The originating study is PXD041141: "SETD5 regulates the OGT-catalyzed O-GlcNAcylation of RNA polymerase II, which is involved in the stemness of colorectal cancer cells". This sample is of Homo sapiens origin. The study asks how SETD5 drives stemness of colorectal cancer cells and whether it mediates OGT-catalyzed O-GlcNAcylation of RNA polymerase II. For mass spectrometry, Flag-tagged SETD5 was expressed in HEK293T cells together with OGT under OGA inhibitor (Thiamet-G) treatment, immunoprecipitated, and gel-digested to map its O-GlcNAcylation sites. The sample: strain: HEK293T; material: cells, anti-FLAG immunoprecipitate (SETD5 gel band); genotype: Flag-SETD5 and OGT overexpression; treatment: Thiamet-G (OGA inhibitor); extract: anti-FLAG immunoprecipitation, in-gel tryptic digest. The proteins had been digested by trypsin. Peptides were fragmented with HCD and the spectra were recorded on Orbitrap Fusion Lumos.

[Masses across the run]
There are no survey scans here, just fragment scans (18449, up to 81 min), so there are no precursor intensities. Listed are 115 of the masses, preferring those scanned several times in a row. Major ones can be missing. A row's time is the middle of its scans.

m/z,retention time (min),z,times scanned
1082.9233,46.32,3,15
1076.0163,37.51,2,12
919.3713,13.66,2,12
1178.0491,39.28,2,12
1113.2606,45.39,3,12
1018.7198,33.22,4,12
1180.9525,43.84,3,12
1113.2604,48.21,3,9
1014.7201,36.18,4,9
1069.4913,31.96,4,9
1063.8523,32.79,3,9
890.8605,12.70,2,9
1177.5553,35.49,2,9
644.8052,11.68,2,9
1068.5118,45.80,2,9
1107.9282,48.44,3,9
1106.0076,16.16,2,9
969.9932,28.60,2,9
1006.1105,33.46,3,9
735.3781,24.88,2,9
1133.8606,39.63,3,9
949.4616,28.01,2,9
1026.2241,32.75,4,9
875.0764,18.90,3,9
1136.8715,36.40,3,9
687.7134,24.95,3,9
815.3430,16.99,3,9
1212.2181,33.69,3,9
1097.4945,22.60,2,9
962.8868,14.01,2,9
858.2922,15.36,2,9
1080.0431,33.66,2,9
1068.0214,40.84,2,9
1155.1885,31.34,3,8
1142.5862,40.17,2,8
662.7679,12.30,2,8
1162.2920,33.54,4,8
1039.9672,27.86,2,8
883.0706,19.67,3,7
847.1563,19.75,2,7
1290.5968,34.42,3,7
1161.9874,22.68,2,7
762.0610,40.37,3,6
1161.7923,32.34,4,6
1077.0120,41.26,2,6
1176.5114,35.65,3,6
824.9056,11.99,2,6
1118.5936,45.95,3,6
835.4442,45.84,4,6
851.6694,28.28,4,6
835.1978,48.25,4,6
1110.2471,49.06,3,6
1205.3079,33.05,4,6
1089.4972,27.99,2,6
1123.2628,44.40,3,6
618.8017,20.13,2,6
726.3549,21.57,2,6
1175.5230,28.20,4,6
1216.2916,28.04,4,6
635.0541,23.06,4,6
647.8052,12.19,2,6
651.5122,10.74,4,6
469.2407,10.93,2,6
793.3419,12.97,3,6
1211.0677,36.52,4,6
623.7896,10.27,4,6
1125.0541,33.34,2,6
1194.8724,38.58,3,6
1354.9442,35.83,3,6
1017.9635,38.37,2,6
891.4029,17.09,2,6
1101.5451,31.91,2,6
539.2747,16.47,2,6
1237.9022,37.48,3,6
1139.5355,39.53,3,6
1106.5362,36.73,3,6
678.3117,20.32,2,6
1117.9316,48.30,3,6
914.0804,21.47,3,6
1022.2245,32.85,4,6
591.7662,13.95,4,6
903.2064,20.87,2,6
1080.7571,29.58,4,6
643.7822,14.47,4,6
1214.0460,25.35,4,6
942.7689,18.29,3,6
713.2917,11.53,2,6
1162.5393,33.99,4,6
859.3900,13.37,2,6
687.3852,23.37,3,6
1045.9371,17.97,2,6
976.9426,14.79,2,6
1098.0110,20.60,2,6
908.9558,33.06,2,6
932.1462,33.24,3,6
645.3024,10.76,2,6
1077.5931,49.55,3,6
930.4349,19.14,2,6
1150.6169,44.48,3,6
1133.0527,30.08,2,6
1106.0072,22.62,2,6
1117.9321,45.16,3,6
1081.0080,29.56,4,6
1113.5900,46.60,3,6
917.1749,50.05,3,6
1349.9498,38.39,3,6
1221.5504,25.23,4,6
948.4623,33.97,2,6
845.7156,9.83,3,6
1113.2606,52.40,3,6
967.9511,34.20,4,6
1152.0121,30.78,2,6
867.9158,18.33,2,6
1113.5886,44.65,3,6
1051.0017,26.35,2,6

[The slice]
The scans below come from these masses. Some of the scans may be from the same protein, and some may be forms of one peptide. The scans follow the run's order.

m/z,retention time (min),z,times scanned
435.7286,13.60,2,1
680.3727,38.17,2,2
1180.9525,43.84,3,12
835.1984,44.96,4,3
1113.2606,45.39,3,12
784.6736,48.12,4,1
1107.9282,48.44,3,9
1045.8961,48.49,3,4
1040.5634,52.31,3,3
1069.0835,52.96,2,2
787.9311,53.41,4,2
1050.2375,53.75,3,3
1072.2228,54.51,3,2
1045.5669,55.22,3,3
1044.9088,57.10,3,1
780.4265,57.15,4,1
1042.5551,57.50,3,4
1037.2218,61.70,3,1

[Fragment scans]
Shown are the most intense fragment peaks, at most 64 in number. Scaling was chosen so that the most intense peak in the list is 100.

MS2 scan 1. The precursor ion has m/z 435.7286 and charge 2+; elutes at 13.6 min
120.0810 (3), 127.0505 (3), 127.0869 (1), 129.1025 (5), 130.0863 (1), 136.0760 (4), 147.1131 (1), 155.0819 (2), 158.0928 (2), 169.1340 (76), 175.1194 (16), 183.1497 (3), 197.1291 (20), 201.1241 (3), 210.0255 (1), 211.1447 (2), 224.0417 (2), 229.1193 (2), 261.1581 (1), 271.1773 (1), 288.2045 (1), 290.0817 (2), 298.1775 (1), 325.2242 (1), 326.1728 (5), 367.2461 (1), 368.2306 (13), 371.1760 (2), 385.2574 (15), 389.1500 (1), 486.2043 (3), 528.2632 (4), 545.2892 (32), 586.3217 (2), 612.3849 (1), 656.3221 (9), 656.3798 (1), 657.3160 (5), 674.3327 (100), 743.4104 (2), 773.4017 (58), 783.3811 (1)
Candidate sequences:
#1 PVEC[Carbamidomethyl]PLR (0.99)
Interpreted peaks: 158.0928 y1-NH3, 169.1340 a2, 175.1194 y1, 183.1497 internal-PL-CO, 197.1291 b2, 201.1241 internal-VE-CO, 211.1447 internal-PL, 229.1193 internal-VE, 271.1773 y2-NH3, 288.2045 y2, 290.0817 internal-EC[Carbamidomethyl], 298.1775 a3, 326.1728 b3, 367.2461 y3-H2O, 368.2306 y3-NH3, 371.1760 internal-C[Carbamidomethyl]PL, 385.2574 y3, 389.1500 internal-VEC[Carbamidomethyl], 486.2043 b4, 528.2632 y4-NH3, 545.2892 y4, 656.3221 y5-H2O, 674.3327 y5, 773.4017 y6

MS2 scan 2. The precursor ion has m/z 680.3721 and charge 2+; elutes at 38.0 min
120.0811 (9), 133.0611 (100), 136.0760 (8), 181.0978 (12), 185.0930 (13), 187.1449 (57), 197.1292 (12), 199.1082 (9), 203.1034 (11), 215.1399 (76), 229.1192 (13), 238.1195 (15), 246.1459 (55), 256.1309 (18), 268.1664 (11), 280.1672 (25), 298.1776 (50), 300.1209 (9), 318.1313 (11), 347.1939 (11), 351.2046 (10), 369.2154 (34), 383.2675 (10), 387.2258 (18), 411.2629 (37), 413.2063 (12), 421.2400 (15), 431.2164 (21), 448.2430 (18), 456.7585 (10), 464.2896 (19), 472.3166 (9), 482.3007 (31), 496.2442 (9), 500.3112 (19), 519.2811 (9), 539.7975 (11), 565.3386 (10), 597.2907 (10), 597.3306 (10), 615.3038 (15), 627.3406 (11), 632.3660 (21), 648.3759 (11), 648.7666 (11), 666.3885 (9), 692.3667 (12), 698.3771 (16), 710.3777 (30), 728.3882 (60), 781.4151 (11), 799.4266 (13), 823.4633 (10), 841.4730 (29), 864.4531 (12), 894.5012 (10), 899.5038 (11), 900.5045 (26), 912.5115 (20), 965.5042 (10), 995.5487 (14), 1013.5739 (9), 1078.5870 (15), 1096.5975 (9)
Candidate sequences:
#1 ITTDPTVLATTLN (0.99)
Interpreted peaks: 133.0611 y1, 181.0978 internal-PT-H2O, 185.0930 internal-TT-H2O, 187.1449 a2, 197.1292 b2-H2O, 199.1082 internal-PT, 203.1034 internal-TT, 215.1399 b2, 229.1192 y2-NH3, 246.1459 y2, 298.1776 b3-H2O, 300.1209 internal-TTD-H2O, 318.1313 internal-TTD, 347.1939 y3, 387.2258 internal-LATT, 411.2629 internal-PTVL, 413.2063 b4-H2O, 431.2164 b4, 448.2430 y4, 482.3007 internal-PTVLA, 519.2811 y5, 632.3660 y6, 710.3777 b7-H2O, 728.3882 b7, 823.4633 b8-H2O, 841.4730 b8, 894.5012 b9-H2O, 912.5115 b9, 995.5487 b10-H2O, 1096.5975 b11-H2O

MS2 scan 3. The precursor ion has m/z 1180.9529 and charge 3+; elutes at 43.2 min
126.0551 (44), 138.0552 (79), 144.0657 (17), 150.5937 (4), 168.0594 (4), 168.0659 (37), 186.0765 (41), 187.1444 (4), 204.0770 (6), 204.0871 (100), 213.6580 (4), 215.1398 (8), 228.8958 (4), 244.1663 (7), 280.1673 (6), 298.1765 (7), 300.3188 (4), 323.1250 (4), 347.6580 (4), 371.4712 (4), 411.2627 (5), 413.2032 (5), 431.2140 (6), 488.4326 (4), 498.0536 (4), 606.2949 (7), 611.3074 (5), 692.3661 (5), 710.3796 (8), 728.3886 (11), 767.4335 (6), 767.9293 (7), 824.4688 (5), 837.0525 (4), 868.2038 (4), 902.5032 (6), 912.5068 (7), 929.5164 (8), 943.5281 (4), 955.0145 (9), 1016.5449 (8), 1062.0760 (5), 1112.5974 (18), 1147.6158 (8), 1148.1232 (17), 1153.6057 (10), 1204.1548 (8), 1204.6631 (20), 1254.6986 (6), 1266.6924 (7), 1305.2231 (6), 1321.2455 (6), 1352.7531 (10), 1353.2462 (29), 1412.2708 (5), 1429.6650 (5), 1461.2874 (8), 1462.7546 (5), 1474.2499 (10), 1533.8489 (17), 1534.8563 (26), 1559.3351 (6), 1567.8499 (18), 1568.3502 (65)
Candidate sequences:
#1 ITTDPTVLATTLNM[Oxidation]LPGLIHSPLIC[Carbamidomethyl]TTPK plus O-linked sugar of composition HexNAc2 (+406.159 Da), site not determined (0.90)
Interpreted peaks: 138.0552 ox HexNAc fragment, 144.0657 ox HexNAc fragment, 168.0659 ox HexNAc-2H2O, 186.0765 ox HexNAc-H2O, 187.1444 a2, 204.0871 ox HexNAc, 215.1398 b2, 244.1663 y2, 298.1765 b3-H2O, 411.2627 internal-PTVL, 413.2032 b4-H2O, 431.2140 b4, 606.2949 y5, 611.3074 b6-H2O, 710.3796 b7-H2O, 728.3886 b7, 767.4335 y14++, 767.9293 y14++ isotope, 912.5068 b9, 929.5164 y8, 1016.5449 y9, 1147.6158 y21++, 1148.1232 y21++ isotope, 1153.6057 y10, 1204.1548 y22++, 1204.6631 y22++ isotope, 1266.6924 y11, 1352.7531 y25++, 1353.2462 y25++ isotope, 1533.8489 y14, 1534.8563 y14 isotope, 1567.8499 Y0++

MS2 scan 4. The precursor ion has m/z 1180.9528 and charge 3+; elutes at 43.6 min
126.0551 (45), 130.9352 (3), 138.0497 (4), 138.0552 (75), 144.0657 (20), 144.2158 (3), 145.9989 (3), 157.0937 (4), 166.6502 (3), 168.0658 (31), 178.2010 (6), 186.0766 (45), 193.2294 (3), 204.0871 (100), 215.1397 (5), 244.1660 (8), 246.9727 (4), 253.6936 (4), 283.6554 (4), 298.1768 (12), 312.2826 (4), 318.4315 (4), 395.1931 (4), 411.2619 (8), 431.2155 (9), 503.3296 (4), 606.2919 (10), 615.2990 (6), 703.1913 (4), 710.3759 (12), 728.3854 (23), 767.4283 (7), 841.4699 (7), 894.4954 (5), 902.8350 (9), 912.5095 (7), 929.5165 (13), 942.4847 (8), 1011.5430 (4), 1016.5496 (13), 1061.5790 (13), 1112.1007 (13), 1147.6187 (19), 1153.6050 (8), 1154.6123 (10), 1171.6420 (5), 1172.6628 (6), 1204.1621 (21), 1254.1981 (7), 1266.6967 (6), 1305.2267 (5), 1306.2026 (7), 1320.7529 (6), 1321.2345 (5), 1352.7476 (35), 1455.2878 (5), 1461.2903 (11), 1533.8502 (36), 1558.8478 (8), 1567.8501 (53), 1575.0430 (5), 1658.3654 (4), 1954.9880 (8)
Candidate sequences:
#1 ITTDPTVLATTLNM[Oxidation]LPGLIHSPLIC[Carbamidomethyl]TTPK plus O-linked sugar of composition HexNAc2 (+406.159 Da), site not determined (0.90)
Interpreted peaks: 138.0552 ox HexNAc fragment, 144.0657 ox HexNAc fragment, 168.0658 ox HexNAc-2H2O, 186.0766 ox HexNAc-H2O, 204.0871 ox HexNAc, 215.1397 b2, 244.1660 y2, 298.1768 b3-H2O, 411.2619 internal-PTVL, 431.2155 b4, 606.2919 y5, 710.3759 b7-H2O, 728.3854 b7, 767.4283 y14++, 841.4699 b8, 894.4954 b9-H2O, 912.5095 b9, 929.5165 y8, 1016.5496 y9, 1061.5790 y19++, 1112.1007 y20++, 1147.6187 y21++, 1153.6050 y10, 1154.6123 y10 isotope, 1204.1621 y22++, 1266.6967 y11, 1320.7529 y25-CH4SO++, 1352.7476 y25++, 1533.8502 y14, 1567.8501 Y0++

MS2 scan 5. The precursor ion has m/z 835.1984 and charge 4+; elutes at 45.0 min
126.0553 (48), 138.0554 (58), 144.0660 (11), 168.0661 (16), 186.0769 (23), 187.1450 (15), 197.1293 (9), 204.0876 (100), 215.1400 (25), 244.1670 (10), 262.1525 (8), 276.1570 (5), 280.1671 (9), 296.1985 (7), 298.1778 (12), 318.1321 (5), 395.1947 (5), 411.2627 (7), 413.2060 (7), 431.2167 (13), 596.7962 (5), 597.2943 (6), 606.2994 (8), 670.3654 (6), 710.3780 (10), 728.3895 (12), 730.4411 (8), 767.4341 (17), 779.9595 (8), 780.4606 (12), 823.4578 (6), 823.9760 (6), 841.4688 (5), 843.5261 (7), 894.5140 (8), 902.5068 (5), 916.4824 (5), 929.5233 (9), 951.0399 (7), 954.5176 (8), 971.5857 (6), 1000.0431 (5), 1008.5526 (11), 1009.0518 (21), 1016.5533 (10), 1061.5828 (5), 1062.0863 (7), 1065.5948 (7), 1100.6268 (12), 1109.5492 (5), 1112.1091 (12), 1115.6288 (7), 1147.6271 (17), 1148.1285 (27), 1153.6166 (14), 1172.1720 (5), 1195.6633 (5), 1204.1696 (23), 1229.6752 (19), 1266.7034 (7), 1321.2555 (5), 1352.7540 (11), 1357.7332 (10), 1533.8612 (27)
Candidate sequences: no confident match

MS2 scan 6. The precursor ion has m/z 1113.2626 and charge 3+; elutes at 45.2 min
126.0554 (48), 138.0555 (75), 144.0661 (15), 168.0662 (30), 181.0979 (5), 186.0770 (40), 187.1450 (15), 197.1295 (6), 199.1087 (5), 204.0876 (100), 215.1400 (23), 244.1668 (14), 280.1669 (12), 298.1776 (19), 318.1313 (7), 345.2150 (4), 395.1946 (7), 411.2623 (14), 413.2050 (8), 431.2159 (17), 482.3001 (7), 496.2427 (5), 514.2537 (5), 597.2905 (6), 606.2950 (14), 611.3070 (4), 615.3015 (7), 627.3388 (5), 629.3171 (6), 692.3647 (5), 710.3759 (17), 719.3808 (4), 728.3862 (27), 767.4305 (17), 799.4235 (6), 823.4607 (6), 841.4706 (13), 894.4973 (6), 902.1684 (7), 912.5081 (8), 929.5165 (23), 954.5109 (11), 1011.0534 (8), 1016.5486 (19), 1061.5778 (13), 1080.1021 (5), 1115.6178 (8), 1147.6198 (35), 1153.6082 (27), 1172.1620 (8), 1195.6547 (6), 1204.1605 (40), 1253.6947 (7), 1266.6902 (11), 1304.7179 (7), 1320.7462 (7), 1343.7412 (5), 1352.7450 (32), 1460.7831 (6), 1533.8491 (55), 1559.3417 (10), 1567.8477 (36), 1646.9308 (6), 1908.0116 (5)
Candidate sequences:
#1 ITTDPTVLATTLNM[Oxidation]LPGLIHSPLIC[Carbamidomethyl]TTPK + O-linked sugar of composition HexNAc1 (+203.079 Da) (site open) (0.90)
Interpreted peaks: 138.0555 ox HexNAc fragment, 144.0661 ox HexNAc fragment, 168.0662 ox HexNAc-2H2O, 181.0979 internal-PT-H2O, 186.0770 ox HexNAc-H2O, 187.1450 a2, 197.1295 b2-H2O, 199.1087 internal-PT, 204.0876 ox HexNAc, 215.1400 b2, 244.1668 y2, 298.1776 b3-H2O, 318.1313 internal-TTD, 345.2150 y3, 411.2623 internal-PTVL, 413.2050 b4-H2O, 431.2159 b4, 482.3001 internal-PTVLA, 606.2950 y5, 611.3070 b6-H2O, 629.3171 b6, 710.3759 b7-H2O, 719.3808 y6, 728.3862 b7, 767.4305 y14++, 823.4607 b8-H2O, 841.4706 b8, 894.4973 b9-H2O, 912.5081 b9, 929.5165 y8, 954.5109 y17++, 1011.0534 y18++, 1016.5486 y9, 1061.5778 y19++, 1115.6178 y21-CH4SO++, 1147.6198 y21++, 1153.6082 y10, 1172.1620 y22-CH4SO++, 1195.6547 y22-NH3++, 1204.1605 y22++, 1253.6947 y23++, 1266.6902 y11, 1320.7462 y25-CH4SO++, 1343.7412 y25-H2O++, 1352.7450 y25++, 1460.7831 y27++, 1533.8491 y14, 1567.8477 Y0++, 1646.9308 y15, 1908.0116 y17

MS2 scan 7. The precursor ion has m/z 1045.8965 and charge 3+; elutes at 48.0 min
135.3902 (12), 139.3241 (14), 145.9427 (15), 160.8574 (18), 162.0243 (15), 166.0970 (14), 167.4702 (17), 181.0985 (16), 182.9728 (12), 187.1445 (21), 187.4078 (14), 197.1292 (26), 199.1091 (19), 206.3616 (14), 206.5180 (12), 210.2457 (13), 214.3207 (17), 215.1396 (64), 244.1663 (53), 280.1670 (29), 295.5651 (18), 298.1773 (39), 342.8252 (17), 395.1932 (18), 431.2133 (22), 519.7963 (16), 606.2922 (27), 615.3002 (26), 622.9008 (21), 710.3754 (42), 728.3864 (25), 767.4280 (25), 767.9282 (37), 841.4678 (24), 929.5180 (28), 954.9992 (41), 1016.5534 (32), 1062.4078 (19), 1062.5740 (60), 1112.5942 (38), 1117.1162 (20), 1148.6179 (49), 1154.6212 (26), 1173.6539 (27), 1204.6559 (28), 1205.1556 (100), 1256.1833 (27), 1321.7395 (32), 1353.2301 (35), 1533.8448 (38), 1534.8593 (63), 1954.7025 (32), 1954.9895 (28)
Relative to scan 2, the neutral mass is about 1775.94 Da heavier. Recurring here: scan 2's b2, b4, b7 and b8.
Candidate sequences:
#1 ITTDPTVLATTLN[Deamidated]M[Oxidation]LPGLIHSPLIC[Carbamidomethyl]TTPK (0.85)
Interpreted peaks: 181.0985 internal-PT-H2O, 187.1445 a2, 197.1292 b2-H2O, 199.1091 internal-PT, 215.1396 b2, 244.1663 y2, 298.1773 b3-H2O, 431.2133 b4, 606.2922 y5, 710.3754 b7-H2O, 728.3864 b7, 767.4280 y14++, 767.9282 y14++ isotope, 841.4678 b8, 929.5180 y8, 954.9992 y17++, 1016.5534 y9, 1112.5942 y20++, 1204.6559 y22++, 1353.2301 y25++, 1533.8448 y14, 1534.8593 y14 isotope

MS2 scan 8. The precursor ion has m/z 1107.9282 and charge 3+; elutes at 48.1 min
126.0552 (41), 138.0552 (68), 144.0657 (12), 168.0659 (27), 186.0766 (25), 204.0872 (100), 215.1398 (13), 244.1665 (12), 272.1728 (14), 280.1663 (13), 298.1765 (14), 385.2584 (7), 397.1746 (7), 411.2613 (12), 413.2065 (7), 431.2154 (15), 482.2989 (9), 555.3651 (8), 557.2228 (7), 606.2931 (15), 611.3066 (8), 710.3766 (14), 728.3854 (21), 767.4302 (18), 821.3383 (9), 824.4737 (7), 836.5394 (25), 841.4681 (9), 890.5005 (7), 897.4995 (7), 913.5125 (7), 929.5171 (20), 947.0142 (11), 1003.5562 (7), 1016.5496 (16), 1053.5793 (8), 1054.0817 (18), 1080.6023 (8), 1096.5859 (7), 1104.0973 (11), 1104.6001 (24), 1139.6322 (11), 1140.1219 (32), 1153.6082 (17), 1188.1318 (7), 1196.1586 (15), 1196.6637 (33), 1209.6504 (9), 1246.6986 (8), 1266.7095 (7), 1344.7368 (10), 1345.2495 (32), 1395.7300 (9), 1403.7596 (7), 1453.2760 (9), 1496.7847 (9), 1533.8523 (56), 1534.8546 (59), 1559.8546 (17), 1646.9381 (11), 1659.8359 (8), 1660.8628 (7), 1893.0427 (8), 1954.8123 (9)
Candidate sequences:
#1 ITTDPTVLATTLNMLPGLIHSPLIC[Carbamidomethyl]TTPK with O-linked sugar of composition HexNAc1 (+203.079 Da); the site is not settled (0.90)
Interpreted peaks: 138.0552 ox HexNAc fragment, 144.0657 ox HexNAc fragment, 168.0659 ox HexNAc-2H2O, 186.0766 ox HexNAc-H2O, 204.0872 ox HexNAc, 215.1398 b2, 244.1665 y2, 298.1765 b3-H2O, 411.2613 internal-PTVL, 413.2065 b4-H2O, 431.2154 b4, 482.2989 internal-PTVLA, 606.2931 y5, 611.3066 b6-H2O, 710.3766 b7-H2O, 728.3854 b7, 767.4302 y14++, 841.4681 b8, 929.5171 y8, 1016.5496 y9, 1053.5793 y19++, 1054.0817 y19++ isotope, 1096.5859 b11-H2O, 1104.0973 y20++, 1104.6001 y20++ isotope, 1139.6322 y21++, 1153.6082 y10, 1196.1586 y22++, 1196.6637 y22++ isotope, 1533.8523 y14, 1534.8546 y14 isotope, 1559.8546 Y0++, 1646.9381 y15

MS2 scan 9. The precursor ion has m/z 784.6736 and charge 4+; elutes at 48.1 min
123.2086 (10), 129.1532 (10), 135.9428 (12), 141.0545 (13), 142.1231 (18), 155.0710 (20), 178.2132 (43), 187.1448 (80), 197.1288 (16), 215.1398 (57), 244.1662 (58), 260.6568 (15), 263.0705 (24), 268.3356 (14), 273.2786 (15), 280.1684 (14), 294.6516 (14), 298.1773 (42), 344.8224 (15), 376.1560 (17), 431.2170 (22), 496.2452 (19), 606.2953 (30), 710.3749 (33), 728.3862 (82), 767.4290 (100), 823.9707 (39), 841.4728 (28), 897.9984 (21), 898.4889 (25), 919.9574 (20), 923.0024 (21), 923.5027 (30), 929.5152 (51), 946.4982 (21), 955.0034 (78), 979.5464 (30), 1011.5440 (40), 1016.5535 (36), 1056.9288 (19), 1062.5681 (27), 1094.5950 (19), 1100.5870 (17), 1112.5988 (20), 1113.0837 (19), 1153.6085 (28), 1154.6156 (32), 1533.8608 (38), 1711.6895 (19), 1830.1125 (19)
Same neutral mass as scan 7, at another charge and at about the same time. Recurring here: scan 7's y2, y5, y8, y9, y14, y14++, y17++ and y20++.
Candidate sequences:
#1 ITTDPTVLATTLN[Deamidated]M[Oxidation]LPGLIHSPLIC[Carbamidomethyl]TTPK (0.99)
Interpreted peaks: 187.1448 a2, 197.1288 b2-H2O, 215.1398 b2, 244.1662 y2, 263.0705 internal-N[Deamidated]M[Oxidation], 298.1773 b3-H2O, 376.1560 internal-LN[Deamidated]M[Oxidation], 431.2170 b4, 606.2953 y5, 710.3749 b7-H2O, 728.3862 b7, 767.4290 y14++, 823.9707 y15++, 841.4728 b8, 923.0024 y17-CH4SO++, 923.5027 y17-CH4SO++ isotope, 929.5152 y8, 946.4982 y17-NH3++, 955.0034 y17++, 979.5464 y18-CH4SO++, 1011.5440 y18++, 1016.5535 y9, 1112.5988 y20++, 1153.6085 y10, 1154.6156 y10 isotope, 1533.8608 y14

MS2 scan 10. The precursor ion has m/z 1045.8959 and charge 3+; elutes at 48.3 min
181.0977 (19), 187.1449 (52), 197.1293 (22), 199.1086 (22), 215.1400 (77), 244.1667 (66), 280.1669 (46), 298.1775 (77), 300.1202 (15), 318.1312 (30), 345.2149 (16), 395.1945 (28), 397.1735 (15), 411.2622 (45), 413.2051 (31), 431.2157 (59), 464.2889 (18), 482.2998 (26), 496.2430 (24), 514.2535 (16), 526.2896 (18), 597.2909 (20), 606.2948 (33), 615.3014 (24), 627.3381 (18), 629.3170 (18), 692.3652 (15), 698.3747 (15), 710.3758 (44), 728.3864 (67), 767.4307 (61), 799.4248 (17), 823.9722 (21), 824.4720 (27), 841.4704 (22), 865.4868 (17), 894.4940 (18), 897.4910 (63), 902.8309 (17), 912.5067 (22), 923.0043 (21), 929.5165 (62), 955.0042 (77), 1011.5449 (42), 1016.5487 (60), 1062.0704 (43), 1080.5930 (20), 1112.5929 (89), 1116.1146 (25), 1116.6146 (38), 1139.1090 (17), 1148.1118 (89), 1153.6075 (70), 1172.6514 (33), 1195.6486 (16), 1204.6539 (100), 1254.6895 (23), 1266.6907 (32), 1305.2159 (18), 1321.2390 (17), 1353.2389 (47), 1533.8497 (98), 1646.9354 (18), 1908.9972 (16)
The same neutral mass as scan 9, at another charge and at about the same time. Recurring here: that scan's y9, y10, y14, y14++, y15++, y17++, y18++ and y20++.
Candidate sequences:
#1 ITTDPTVLATTLN[Deamidated]M[Oxidation]LPGLIHSPLIC[Carbamidomethyl]TTPK (0.99)
Interpreted peaks: 181.0977 internal-PT-H2O, 187.1449 a2, 197.1293 b2-H2O, 199.1086 internal-PT, 215.1400 b2, 244.1667 y2, 298.1775 b3-H2O, 300.1202 internal-TTD-H2O, 318.1312 internal-TTD, 345.2149 y3, 411.2622 internal-PTVL, 413.2051 b4-H2O, 431.2157 b4, 482.2998 internal-PTVLA, 606.2948 y5, 629.3170 b6, 710.3758 b7-H2O, 728.3864 b7, 767.4307 y14++, 823.9722 y15++, 824.4720 y15++ isotope, 841.4704 b8, 865.4868 y16-CH4SO++, 894.4940 b9-H2O, 897.4910 y16++, 912.5067 b9, 923.0043 y17-CH4SO++, 929.5165 y8, 955.0042 y17++, 1011.5449 y18++, 1016.5487 y9, 1062.0704 y19++, 1080.5930 y20-CH4SO++, 1112.5929 y20++, 1116.1146 y21-CH4SO++, 1116.6146 y21-CH4SO++ isotope, 1139.1090 y21-H2O++, 1148.1118 y21++, 1153.6075 y10, 1172.6514 y22-CH4SO++, 1195.6486 y22-H2O++, 1204.6539 y22++, 1266.6907 y11, 1321.2390 y25-CH4SO++, 1353.2389 y25++, 1533.8497 y14, 1646.9354 y15, 1908.9972 y17

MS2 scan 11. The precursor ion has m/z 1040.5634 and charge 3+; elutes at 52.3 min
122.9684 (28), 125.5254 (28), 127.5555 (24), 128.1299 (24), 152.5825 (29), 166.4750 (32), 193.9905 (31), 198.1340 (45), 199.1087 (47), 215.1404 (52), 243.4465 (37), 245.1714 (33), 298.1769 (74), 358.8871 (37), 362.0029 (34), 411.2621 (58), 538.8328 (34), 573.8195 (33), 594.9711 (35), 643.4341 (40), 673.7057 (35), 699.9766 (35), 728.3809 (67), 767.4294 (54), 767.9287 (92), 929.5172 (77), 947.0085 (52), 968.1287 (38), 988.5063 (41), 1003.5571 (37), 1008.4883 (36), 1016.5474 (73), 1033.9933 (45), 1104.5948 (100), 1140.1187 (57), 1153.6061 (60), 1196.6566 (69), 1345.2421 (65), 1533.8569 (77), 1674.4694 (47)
Against scan 9, the neutral mass is about 16.00 Da lighter. Recurring here: that scan's b2, b7, y8, y9, y10, y14 and y14++. Moved by the same mass, divided by the ion's charge: that scan's y17++ to 947.0085, y18++ to 1003.5571, y20++ to 1104.5948.
Candidate sequences:
#1 ITTDPTVLATTLN[Deamidated]MLPGLIHSPLIC[Carbamidomethyl]TTPK (0.85)
Interpreted peaks: 199.1087 internal-PT, 215.1404 b2, 298.1769 b3-H2O, 411.2621 internal-PTVL, 728.3809 b7, 767.4294 y14++, 767.9287 y14++ isotope, 929.5172 y8, 947.0085 y17++, 1003.5571 y18++, 1016.5474 y9, 1104.5948 y20++, 1140.1187 y21++, 1153.6061 y10, 1196.6566 y22++, 1345.2421 y25++, 1533.8569 y14

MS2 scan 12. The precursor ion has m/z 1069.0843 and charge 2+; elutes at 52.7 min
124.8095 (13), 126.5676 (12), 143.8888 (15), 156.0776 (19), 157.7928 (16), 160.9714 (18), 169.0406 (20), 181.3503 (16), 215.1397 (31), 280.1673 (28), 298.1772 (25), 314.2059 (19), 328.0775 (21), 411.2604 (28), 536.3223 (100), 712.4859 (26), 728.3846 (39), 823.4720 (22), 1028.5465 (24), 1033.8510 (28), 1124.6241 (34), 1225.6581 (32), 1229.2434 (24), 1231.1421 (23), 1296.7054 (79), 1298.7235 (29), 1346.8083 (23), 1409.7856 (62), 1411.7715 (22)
Relative to scan 2, the neutral mass is about 777.42 Da heavier. The peaks in common include scan 2's b2 and b7. Moved by the same mass: scan 2's y3 to 1124.6241 (y10 here), y4 to 1225.6581 (y11 here), y5 to 1296.7054 (y12 here), y6 to 1409.7856 (y13 here).
Candidate sequences:
#1 ITTDPTVLATTLNM[Oxidation]LPGLIH (0.90)
Interpreted peaks: 156.0776 y1, 215.1397 b2, 298.1772 b3-H2O, 314.2059 internal-TVL, 411.2604 internal-PTVL, 536.3223 y5, 728.3846 b7, 1124.6241 y10, 1225.6581 y11, 1296.7054 y12, 1409.7856 y13

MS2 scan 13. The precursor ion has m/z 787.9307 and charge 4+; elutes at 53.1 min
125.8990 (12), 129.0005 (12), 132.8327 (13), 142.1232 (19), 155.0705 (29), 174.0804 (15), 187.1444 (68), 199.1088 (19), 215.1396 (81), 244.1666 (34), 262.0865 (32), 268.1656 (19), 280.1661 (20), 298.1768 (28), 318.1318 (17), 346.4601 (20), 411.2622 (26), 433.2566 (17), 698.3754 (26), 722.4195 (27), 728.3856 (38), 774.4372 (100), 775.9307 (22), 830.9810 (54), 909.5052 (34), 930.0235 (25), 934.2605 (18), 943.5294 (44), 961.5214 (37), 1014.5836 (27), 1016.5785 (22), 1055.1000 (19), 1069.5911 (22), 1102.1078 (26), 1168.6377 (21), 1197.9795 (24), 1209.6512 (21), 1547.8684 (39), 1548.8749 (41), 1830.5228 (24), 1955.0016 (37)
Candidate sequences:
#1 ITTDPTVLATTLNM[Oxidation]LPGLIHSPLIC[Propionamide]TTPK (0.35)
Interpreted peaks: 187.1444 a2, 199.1088 internal-PT, 215.1396 b2, 244.1666 y2, 262.0865 internal-NM[Oxidation], 268.1656 internal-LPG, 298.1768 b3-H2O, 318.1318 internal-TTD, 411.2622 internal-PTVL, 728.3856 b7, 774.4372 y14++, 830.9810 y15++, 943.5294 y8, 961.5214 y17++, 1547.8684 y14, 1548.8749 y14 isotope

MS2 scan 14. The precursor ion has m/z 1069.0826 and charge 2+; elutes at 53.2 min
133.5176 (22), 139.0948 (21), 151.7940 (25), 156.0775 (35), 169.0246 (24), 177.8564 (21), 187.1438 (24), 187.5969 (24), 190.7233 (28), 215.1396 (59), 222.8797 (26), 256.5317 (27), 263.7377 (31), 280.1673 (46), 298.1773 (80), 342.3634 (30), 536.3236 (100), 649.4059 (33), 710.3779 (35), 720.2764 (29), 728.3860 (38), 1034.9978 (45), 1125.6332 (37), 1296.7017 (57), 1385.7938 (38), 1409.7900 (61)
The same precursor as scan 12 and at about the same time. Shared peaks include scan 12's b2, b7, y1, y5, y12 and y13.
Candidate sequences:
#1 ITTDPTVLATTLNM[Oxidation]LPGLIH (0.90)
Interpreted peaks: 156.0775 y1, 187.1438 a2, 215.1396 b2, 298.1773 b3-H2O, 536.3236 y5, 649.4059 y6, 710.3779 b7-H2O, 728.3860 b7, 1296.7017 y12, 1409.7900 y13

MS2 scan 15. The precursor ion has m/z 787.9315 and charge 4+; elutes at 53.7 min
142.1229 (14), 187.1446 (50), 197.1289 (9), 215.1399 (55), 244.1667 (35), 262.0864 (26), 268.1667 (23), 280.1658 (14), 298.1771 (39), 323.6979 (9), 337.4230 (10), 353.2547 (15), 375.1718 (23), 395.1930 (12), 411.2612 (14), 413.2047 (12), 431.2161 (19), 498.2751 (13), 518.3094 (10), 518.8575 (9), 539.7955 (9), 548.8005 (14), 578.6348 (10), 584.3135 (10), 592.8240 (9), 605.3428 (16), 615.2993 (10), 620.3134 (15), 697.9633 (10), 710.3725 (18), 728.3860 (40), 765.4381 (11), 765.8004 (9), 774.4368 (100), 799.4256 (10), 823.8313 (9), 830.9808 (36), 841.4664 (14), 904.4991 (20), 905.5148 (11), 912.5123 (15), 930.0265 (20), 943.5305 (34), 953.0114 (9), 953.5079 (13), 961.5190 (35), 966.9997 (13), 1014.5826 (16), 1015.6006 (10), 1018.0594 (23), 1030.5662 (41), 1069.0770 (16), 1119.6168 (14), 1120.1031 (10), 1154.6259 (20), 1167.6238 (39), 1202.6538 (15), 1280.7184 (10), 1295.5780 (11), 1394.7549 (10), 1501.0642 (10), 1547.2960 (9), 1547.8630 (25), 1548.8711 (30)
Compared with scan 7, this peptide measures about 13.03 Da heavier. Shared peaks include that scan's b2, b4, b7, b8 and y2. Moved by the same mass, divided by the ion's charge: scan 7's y17++ to 961.5190.
Candidate sequences:
#1 ITTDPTVLATTLNM[Oxidation]LPGLIHSPLIC[Propionamide]TTPK (0.70)
Interpreted peaks: 187.1446 a2, 197.1289 b2-H2O, 215.1399 b2, 244.1667 y2, 262.0864 internal-NM[Oxidation], 268.1667 internal-LPG, 298.1771 b3-H2O, 375.1718 internal-LNM[Oxidation], 411.2612 internal-PTVL, 413.2047 b4-H2O, 431.2161 b4, 498.2751 internal-PLIC[Propionamide], 518.3094 internal-PGLIH, 584.3135 y10++, 605.3428 internal-PGLIHS, 620.3134 y5, 710.3725 b7-H2O, 728.3860 b7, 765.4381 y14-H2O++, 774.4368 y14++, 830.9808 y15++, 841.4664 b8, 904.4991 y16++, 912.5123 b9, 943.5305 y8, 953.0114 y17-NH3++, 953.5079 y17-NH3++ isotope, 961.5190 y17++, 1018.0594 y18++, 1030.5662 y9, 1154.6259 y21++, 1167.6238 y10, 1202.6538 y22-NH3++, 1280.7184 y11, 1547.8630 y14, 1548.8711 y14 isotope

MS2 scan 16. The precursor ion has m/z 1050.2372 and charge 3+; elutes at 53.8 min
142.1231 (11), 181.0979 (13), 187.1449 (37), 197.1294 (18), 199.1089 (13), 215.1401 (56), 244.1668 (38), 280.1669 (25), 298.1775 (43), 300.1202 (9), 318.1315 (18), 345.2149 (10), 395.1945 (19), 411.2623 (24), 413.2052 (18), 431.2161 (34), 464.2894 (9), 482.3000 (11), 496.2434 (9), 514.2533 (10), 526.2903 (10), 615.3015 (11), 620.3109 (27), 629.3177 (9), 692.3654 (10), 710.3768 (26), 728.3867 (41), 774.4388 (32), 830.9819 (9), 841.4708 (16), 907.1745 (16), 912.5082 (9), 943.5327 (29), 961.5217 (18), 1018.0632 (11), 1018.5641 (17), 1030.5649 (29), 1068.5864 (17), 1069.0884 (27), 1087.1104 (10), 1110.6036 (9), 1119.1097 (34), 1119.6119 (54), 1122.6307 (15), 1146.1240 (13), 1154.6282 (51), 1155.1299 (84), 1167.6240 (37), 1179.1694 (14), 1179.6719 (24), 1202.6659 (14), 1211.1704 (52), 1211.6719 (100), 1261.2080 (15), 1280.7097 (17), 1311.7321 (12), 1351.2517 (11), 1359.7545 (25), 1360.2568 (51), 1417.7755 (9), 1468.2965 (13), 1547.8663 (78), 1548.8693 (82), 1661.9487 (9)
Compared with scan 7, the neutral mass is about 13.02 Da heavier. Shared peaks include that scan's b2, b4, b7, b8 and y2. Shifted by that mass, divided by the ion's charge: scan 7's y17++ to 961.5217, y20++ to 1119.1097, y22++ to 1211.1704, y25++ to 1359.7545.
Candidate sequences:
#1 ITTDPTVLATTLNM[Oxidation]LPGLIHSPLIC[Propionamide]TTPK (0.75)
Interpreted peaks: 181.0979 internal-PT-H2O, 187.1449 a2, 197.1294 b2-H2O, 199.1089 internal-PT, 215.1401 b2, 244.1668 y2, 298.1775 b3-H2O, 300.1202 internal-TTD-H2O, 318.1315 internal-TTD, 345.2149 y3, 411.2623 internal-PTVL, 413.2052 b4-H2O, 431.2161 b4, 482.3000 internal-PTVLA, 620.3109 y5, 629.3177 b6, 710.3768 b7-H2O, 728.3867 b7, 774.4388 y14++, 830.9819 y15++, 841.4708 b8, 912.5082 b9, 943.5327 y8, 961.5217 y17++, 1018.0632 y18++, 1018.5641 y18++ isotope, 1030.5649 y9, 1068.5864 y19++, 1069.0884 y19++ isotope, 1087.1104 y20-CH4SO++, 1110.6036 y20-NH3++, 1119.1097 y20++, 1119.6119 y20++ isotope, 1122.6307 y21-CH4SO++, 1146.1240 y21-NH3++, 1154.6282 y21++, 1155.1299 y21++ isotope, 1167.6240 y10, 1179.1694 y22-CH4SO++, 1179.6719 y22-CH4SO++ isotope, 1202.6659 y22-NH3++, 1211.1704 y22++, 1211.6719 y22++ isotope, 1280.7097 y11, 1351.2517 y25-NH3++, 1359.7545 y25++, 1360.2568 y25++ isotope, 1547.8663 y14, 1548.8693 y14 isotope

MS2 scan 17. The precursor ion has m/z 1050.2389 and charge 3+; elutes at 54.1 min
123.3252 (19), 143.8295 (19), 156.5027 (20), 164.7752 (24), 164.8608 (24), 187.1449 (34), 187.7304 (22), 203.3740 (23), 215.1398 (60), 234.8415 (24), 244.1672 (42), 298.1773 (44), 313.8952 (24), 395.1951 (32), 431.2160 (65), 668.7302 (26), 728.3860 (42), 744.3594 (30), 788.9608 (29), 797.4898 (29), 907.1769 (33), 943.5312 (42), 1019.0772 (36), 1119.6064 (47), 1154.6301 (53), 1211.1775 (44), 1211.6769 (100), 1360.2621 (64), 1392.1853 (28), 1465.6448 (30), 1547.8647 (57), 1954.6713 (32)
Candidate sequences:
#1 ITTDPTVLATTLNM[Oxidation]LPGLIHSPLIC[Propionamide]TTPK (0.35)
Interpreted peaks: 187.1449 a2, 215.1398 b2, 244.1672 y2, 298.1773 b3-H2O, 431.2160 b4, 728.3860 b7, 943.5312 y8, 1154.6301 y21++, 1211.1775 y22++, 1211.6769 y22++ isotope, 1547.8647 y14

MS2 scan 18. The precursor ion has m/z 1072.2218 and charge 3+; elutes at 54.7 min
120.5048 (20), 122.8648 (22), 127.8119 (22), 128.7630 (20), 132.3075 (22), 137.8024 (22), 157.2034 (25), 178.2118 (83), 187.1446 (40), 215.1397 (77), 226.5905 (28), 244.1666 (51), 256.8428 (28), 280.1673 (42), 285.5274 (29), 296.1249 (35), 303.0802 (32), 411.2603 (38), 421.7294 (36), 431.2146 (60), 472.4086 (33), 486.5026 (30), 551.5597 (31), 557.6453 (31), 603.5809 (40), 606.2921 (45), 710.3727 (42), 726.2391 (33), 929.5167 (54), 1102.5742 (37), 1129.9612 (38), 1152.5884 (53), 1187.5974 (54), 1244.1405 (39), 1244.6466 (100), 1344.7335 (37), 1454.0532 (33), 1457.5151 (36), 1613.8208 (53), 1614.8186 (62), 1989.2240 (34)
Relative to scan 7, the neutral mass is about 78.98 Da heavier. The peaks in common include scan 7's b2, b4, y2, y5 and y8. Moved by the same mass, divided by the ion's charge: that scan's y22++ to 1244.1405.
Candidate sequences:
#1 ITTDPTVLATTLNM[Oxidation]LPGLIHS[Phospho]PLIC[Carbamidomethyl]TTPK (0.80)
Interpreted peaks: 187.1446 a2, 215.1397 b2, 244.1666 y2, 411.2603 internal-PTVL, 431.2146 b4, 606.2921 y5, 710.3727 b7-H2O, 929.5167 y8, 1187.5974 y21++, 1244.1405 y22++, 1244.6466 y22++ isotope, 1613.8208 y14, 1614.8186 y14 isotope

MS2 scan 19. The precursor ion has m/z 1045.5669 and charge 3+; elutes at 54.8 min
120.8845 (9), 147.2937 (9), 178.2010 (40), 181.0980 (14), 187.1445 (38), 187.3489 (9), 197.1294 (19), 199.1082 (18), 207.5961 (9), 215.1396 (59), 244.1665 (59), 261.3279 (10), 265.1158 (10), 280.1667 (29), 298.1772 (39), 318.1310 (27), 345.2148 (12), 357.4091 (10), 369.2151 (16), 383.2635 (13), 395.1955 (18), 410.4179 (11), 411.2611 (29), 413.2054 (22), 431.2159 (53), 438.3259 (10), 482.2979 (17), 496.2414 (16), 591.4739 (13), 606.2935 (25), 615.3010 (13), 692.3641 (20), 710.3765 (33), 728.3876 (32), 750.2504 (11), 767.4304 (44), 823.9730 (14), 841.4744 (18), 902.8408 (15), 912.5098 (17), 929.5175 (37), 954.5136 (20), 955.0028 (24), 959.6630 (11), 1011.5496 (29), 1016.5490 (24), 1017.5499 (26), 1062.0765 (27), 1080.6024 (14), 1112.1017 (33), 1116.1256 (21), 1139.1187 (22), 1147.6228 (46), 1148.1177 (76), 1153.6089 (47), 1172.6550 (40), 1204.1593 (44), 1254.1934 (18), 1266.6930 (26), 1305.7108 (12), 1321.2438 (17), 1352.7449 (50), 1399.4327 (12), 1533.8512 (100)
Compared with scan 9, this peptide measures about 0.99 Da lighter. Shared peaks include that scan's y2, y5, y8, y9, y10, y14, y14++ and y15++. Moved by the same mass, divided by the ion's charge: that scan's y17++ to 954.5136, y20++ to 1112.1017.
Candidate sequences:
#1 ITTDPTVLATTLNM[Oxidation]LPGLIHSPLIC[Carbamidomethyl]TTPK (0.99)
Interpreted peaks: 181.0980 internal-PT-H2O, 187.1445 a2, 197.1294 b2-H2O, 199.1082 internal-PT, 215.1396 b2, 244.1665 y2, 298.1772 b3-H2O, 318.1310 internal-TTD, 345.2148 y3, 411.2611 internal-PTVL, 413.2054 b4-H2O, 431.2159 b4, 482.2979 internal-PTVLA, 606.2935 y5, 710.3765 b7-H2O, 728.3876 b7, 767.4304 y14++, 823.9730 y15++, 841.4744 b8, 912.5098 b9, 929.5175 y8, 954.5136 y17++, 1016.5490 y9, 1017.5499 y9 isotope, 1112.1017 y20++, 1139.1187 y21-NH3++, 1147.6228 y21++, 1148.1177 y21++ isotope, 1153.6089 y10, 1204.1593 y22++, 1266.6930 y11, 1352.7449 y25++, 1533.8512 y14

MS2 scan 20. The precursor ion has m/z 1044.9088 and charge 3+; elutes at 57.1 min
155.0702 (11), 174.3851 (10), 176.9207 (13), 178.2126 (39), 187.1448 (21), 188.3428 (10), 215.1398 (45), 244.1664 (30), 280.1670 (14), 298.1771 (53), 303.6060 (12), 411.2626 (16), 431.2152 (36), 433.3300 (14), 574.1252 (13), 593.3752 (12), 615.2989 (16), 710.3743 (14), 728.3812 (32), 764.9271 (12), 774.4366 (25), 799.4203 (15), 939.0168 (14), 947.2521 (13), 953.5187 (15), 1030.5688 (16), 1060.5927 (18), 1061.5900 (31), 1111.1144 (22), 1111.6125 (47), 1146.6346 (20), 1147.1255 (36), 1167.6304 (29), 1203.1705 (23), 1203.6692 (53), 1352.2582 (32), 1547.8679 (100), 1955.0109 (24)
Candidate sequences:
#1 ITTDPTVLATTLNMLPGLIHSPLIC[Propionamide]TTPK (0.35)
Interpreted peaks: 187.1448 a2, 215.1398 b2, 244.1664 y2, 298.1771 b3-H2O, 411.2626 internal-PTVL, 431.2152 b4, 710.3743 b7-H2O, 728.3812 b7, 774.4366 y14++, 953.5187 y17++, 1030.5688 y9, 1060.5927 y19++, 1111.1144 y20++, 1111.6125 y20++ isotope, 1146.6346 y21++, 1167.6304 y10, 1203.1705 y22++, 1203.6692 y22++ isotope, 1547.8679 y14

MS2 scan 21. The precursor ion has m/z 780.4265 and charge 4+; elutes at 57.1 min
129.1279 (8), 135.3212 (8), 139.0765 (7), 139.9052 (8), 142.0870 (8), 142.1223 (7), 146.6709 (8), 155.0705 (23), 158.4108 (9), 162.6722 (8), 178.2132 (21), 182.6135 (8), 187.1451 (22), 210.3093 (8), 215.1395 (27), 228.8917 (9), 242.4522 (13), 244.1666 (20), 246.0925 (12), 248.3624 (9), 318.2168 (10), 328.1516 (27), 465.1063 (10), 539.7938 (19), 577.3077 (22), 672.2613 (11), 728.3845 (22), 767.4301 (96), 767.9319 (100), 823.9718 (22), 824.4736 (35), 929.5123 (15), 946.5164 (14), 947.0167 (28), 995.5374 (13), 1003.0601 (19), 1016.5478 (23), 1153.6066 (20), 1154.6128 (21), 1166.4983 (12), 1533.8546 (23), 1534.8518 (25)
Against scan 11, this peptide measures about 0.99 Da lighter. The peaks in common include scan 11's b2, b7, y8, y9, y10, y14 and y14++. Shifted by that mass, divided by the ion's charge: that scan's y17++ to 946.5164, y18++ to 1003.0601.
Candidate sequences:
#1 ITTDPTVLATTLNMLPGLIHSPLIC[Carbamidomethyl]TTPK (0.90)
Interpreted peaks: 187.1451 a2, 215.1395 b2, 244.1666 y2, 246.0925 internal-NM, 577.3077 y10++, 728.3845 b7, 767.4301 y14++, 767.9319 y14++ isotope, 823.9718 y15++, 824.4736 y15++ isotope, 929.5123 y8, 946.5164 y17++, 947.0167 y17++ isotope, 995.5374 b10-H2O, 1003.0601 y18++, 1016.5478 y9, 1153.6066 y10, 1154.6128 y10 isotope, 1533.8546 y14, 1534.8518 y14 isotope

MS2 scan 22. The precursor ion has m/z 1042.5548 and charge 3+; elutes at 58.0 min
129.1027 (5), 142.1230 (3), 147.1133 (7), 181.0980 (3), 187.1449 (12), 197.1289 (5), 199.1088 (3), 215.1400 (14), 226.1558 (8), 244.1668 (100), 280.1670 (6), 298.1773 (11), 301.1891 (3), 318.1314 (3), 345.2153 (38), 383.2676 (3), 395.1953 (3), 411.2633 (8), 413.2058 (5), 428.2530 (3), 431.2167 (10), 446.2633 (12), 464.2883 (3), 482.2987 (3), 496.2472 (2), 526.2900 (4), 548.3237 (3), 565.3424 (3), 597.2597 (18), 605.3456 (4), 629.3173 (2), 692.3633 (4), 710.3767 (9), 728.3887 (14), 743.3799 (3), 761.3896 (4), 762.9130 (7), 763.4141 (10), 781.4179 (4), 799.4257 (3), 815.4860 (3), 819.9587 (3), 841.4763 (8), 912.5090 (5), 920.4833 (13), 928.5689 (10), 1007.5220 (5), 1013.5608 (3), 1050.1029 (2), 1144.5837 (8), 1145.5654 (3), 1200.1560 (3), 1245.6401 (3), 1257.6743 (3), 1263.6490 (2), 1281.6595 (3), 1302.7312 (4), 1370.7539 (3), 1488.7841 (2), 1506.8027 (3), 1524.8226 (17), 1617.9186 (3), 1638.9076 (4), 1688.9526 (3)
Compared with scan 19, this peptide measures about 9.04 Da lighter. Recurring here: that scan's b2, b4, b7, b8, b9, y2 and y3. Moved by the same mass: that scan's y5 to 597.2597, y8 to 920.4833, y9 to 1007.5220, y10 to 1144.5837, y11 to 1257.6743.
Candidate sequences:
#1 ITTDPTVLATTLNM[Oxidation]LPGLIHSPLIC[Trioxidation]TTPK (0.90)
Interpreted peaks: 129.1027 y1-H2O, 147.1133 y1, 181.0980 internal-PT-H2O, 187.1449 a2, 197.1289 b2-H2O, 199.1088 internal-PT, 215.1400 b2, 226.1558 y2-H2O, 244.1668 y2, 298.1773 b3-H2O, 318.1314 internal-TTD, 345.2153 y3, 411.2633 internal-PTVL, 413.2058 b4-H2O, 428.2530 y4-H2O, 431.2167 b4, 446.2633 y4, 482.2987 internal-PTVLA, 597.2597 y5, 605.3456 internal-PGLIHS, 629.3173 b6, 710.3767 b7-H2O, 728.3887 b7, 762.9130 y14++, 763.4141 y14++ isotope, 841.4763 b8, 912.5090 b9, 920.4833 y8, 1007.5220 y9, 1013.5608 b10, 1144.5837 y10, 1200.1560 b23-NH3++, 1257.6743 y11, 1370.7539 y12, 1488.7841 b14, 1506.8027 y28++, 1524.8226 y14

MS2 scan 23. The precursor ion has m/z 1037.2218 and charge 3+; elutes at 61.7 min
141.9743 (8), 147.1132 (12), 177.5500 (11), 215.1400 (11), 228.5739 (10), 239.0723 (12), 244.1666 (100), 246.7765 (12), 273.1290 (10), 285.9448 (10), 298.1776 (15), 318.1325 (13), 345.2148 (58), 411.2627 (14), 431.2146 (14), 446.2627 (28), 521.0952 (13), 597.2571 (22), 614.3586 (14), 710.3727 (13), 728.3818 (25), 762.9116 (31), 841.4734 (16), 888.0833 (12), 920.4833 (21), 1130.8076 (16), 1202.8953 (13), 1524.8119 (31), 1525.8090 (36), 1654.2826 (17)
Candidate sequences:
#1 ITTDPTVLATTLNMLPGLIHSPLIC[Trioxidation]TTPK (0.40)
Interpreted peaks: 147.1132 y1, 215.1400 b2, 244.1666 y2, 298.1776 b3-H2O, 318.1325 internal-TTD, 345.2148 y3, 411.2627 internal-PTVL, 431.2146 b4, 446.2627 y4, 597.2571 y5, 710.3727 b7-H2O, 728.3818 b7, 762.9116 y14++, 841.4734 b8, 920.4833 y8, 1524.8119 y14, 1525.8090 y14 isotope

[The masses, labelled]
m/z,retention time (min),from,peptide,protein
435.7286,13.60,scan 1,PVEC[Carbamidomethyl]PLR,SETD5
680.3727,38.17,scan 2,ITTDPTVLATTLN,SETD5
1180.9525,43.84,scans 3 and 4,ITTDPTVLATTLNM[Oxidation]LPGLIHSPLIC[Carbamidomethyl]TTPK with O-linked sugar of composition HexNAc2 (+406.159 Da) (unlocalised),SETD5
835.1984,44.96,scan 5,unknown,-
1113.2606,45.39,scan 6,"ITTDPTVLATTLNM[Oxidation]LPGLIHSPLIC[Carbamidomethyl]TTPK, carrying O-linked sugar of composition HexNAc1 (+203.079 Da) at an undetermined site",SETD5
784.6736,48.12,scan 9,ITTDPTVLATTLN[Deamidated]M[Oxidation]LPGLIHSPLIC[Carbamidomethyl]TTPK,SETD5
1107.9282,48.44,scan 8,ITTDPTVLATTLNMLPGLIHSPLIC[Carbamidomethyl]TTPK with O-linked sugar of composition HexNAc1 (+203.079 Da); the site is not settled,SETD5
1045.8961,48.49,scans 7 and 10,ITTDPTVLATTLN[Deamidated]M[Oxidation]LPGLIHSPLIC[Carbamidomethyl]TTPK,SETD5
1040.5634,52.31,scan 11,ITTDPTVLATTLN[Deamidated]MLPGLIHSPLIC[Carbamidomethyl]TTPK,SETD5
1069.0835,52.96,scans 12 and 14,ITTDPTVLATTLNM[Oxidation]LPGLIH,SETD5
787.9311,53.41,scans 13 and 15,ITTDPTVLATTLNM[Oxidation]LPGLIHSPLIC[Propionamide]TTPK (uncertain),"SETD5, if the peptide is right"
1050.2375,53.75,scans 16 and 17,ITTDPTVLATTLNM[Oxidation]LPGLIHSPLIC[Propionamide]TTPK (uncertain),"SETD5, if the peptide is right"
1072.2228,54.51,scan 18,ITTDPTVLATTLNM[Oxidation]LPGLIHS[Phospho]PLIC[Carbamidomethyl]TTPK (uncertain),"SETD5, if the peptide is right"
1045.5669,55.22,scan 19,ITTDPTVLATTLNM[Oxidation]LPGLIHSPLIC[Carbamidomethyl]TTPK,SETD5
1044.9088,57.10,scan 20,ITTDPTVLATTLNMLPGLIHSPLIC[Propionamide]TTPK (only a guess),"SETD5, if the peptide is right"
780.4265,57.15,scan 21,ITTDPTVLATTLNMLPGLIHSPLIC[Carbamidomethyl]TTPK,SETD5
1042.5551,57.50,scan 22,ITTDPTVLATTLNM[Oxidation]LPGLIHSPLIC[Trioxidation]TTPK,SETD5
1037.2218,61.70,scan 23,ITTDPTVLATTLNMLPGLIHSPLIC[Trioxidation]TTPK (only a guess),"SETD5, if the peptide is right"

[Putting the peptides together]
- Scans 1, 2, 3, 4, 6, 7, 8, 9, 10, 11, 12, 14, 19, 21 and 22: 4 peptides of Histone-lysine N-methyltransferase SETD5 (SETD5, Q9C0A6). These scans cover residues 718-753 of its 1442 residues. Scans 13, 15, 16, 17, 18, 20 and 23 may belong here too.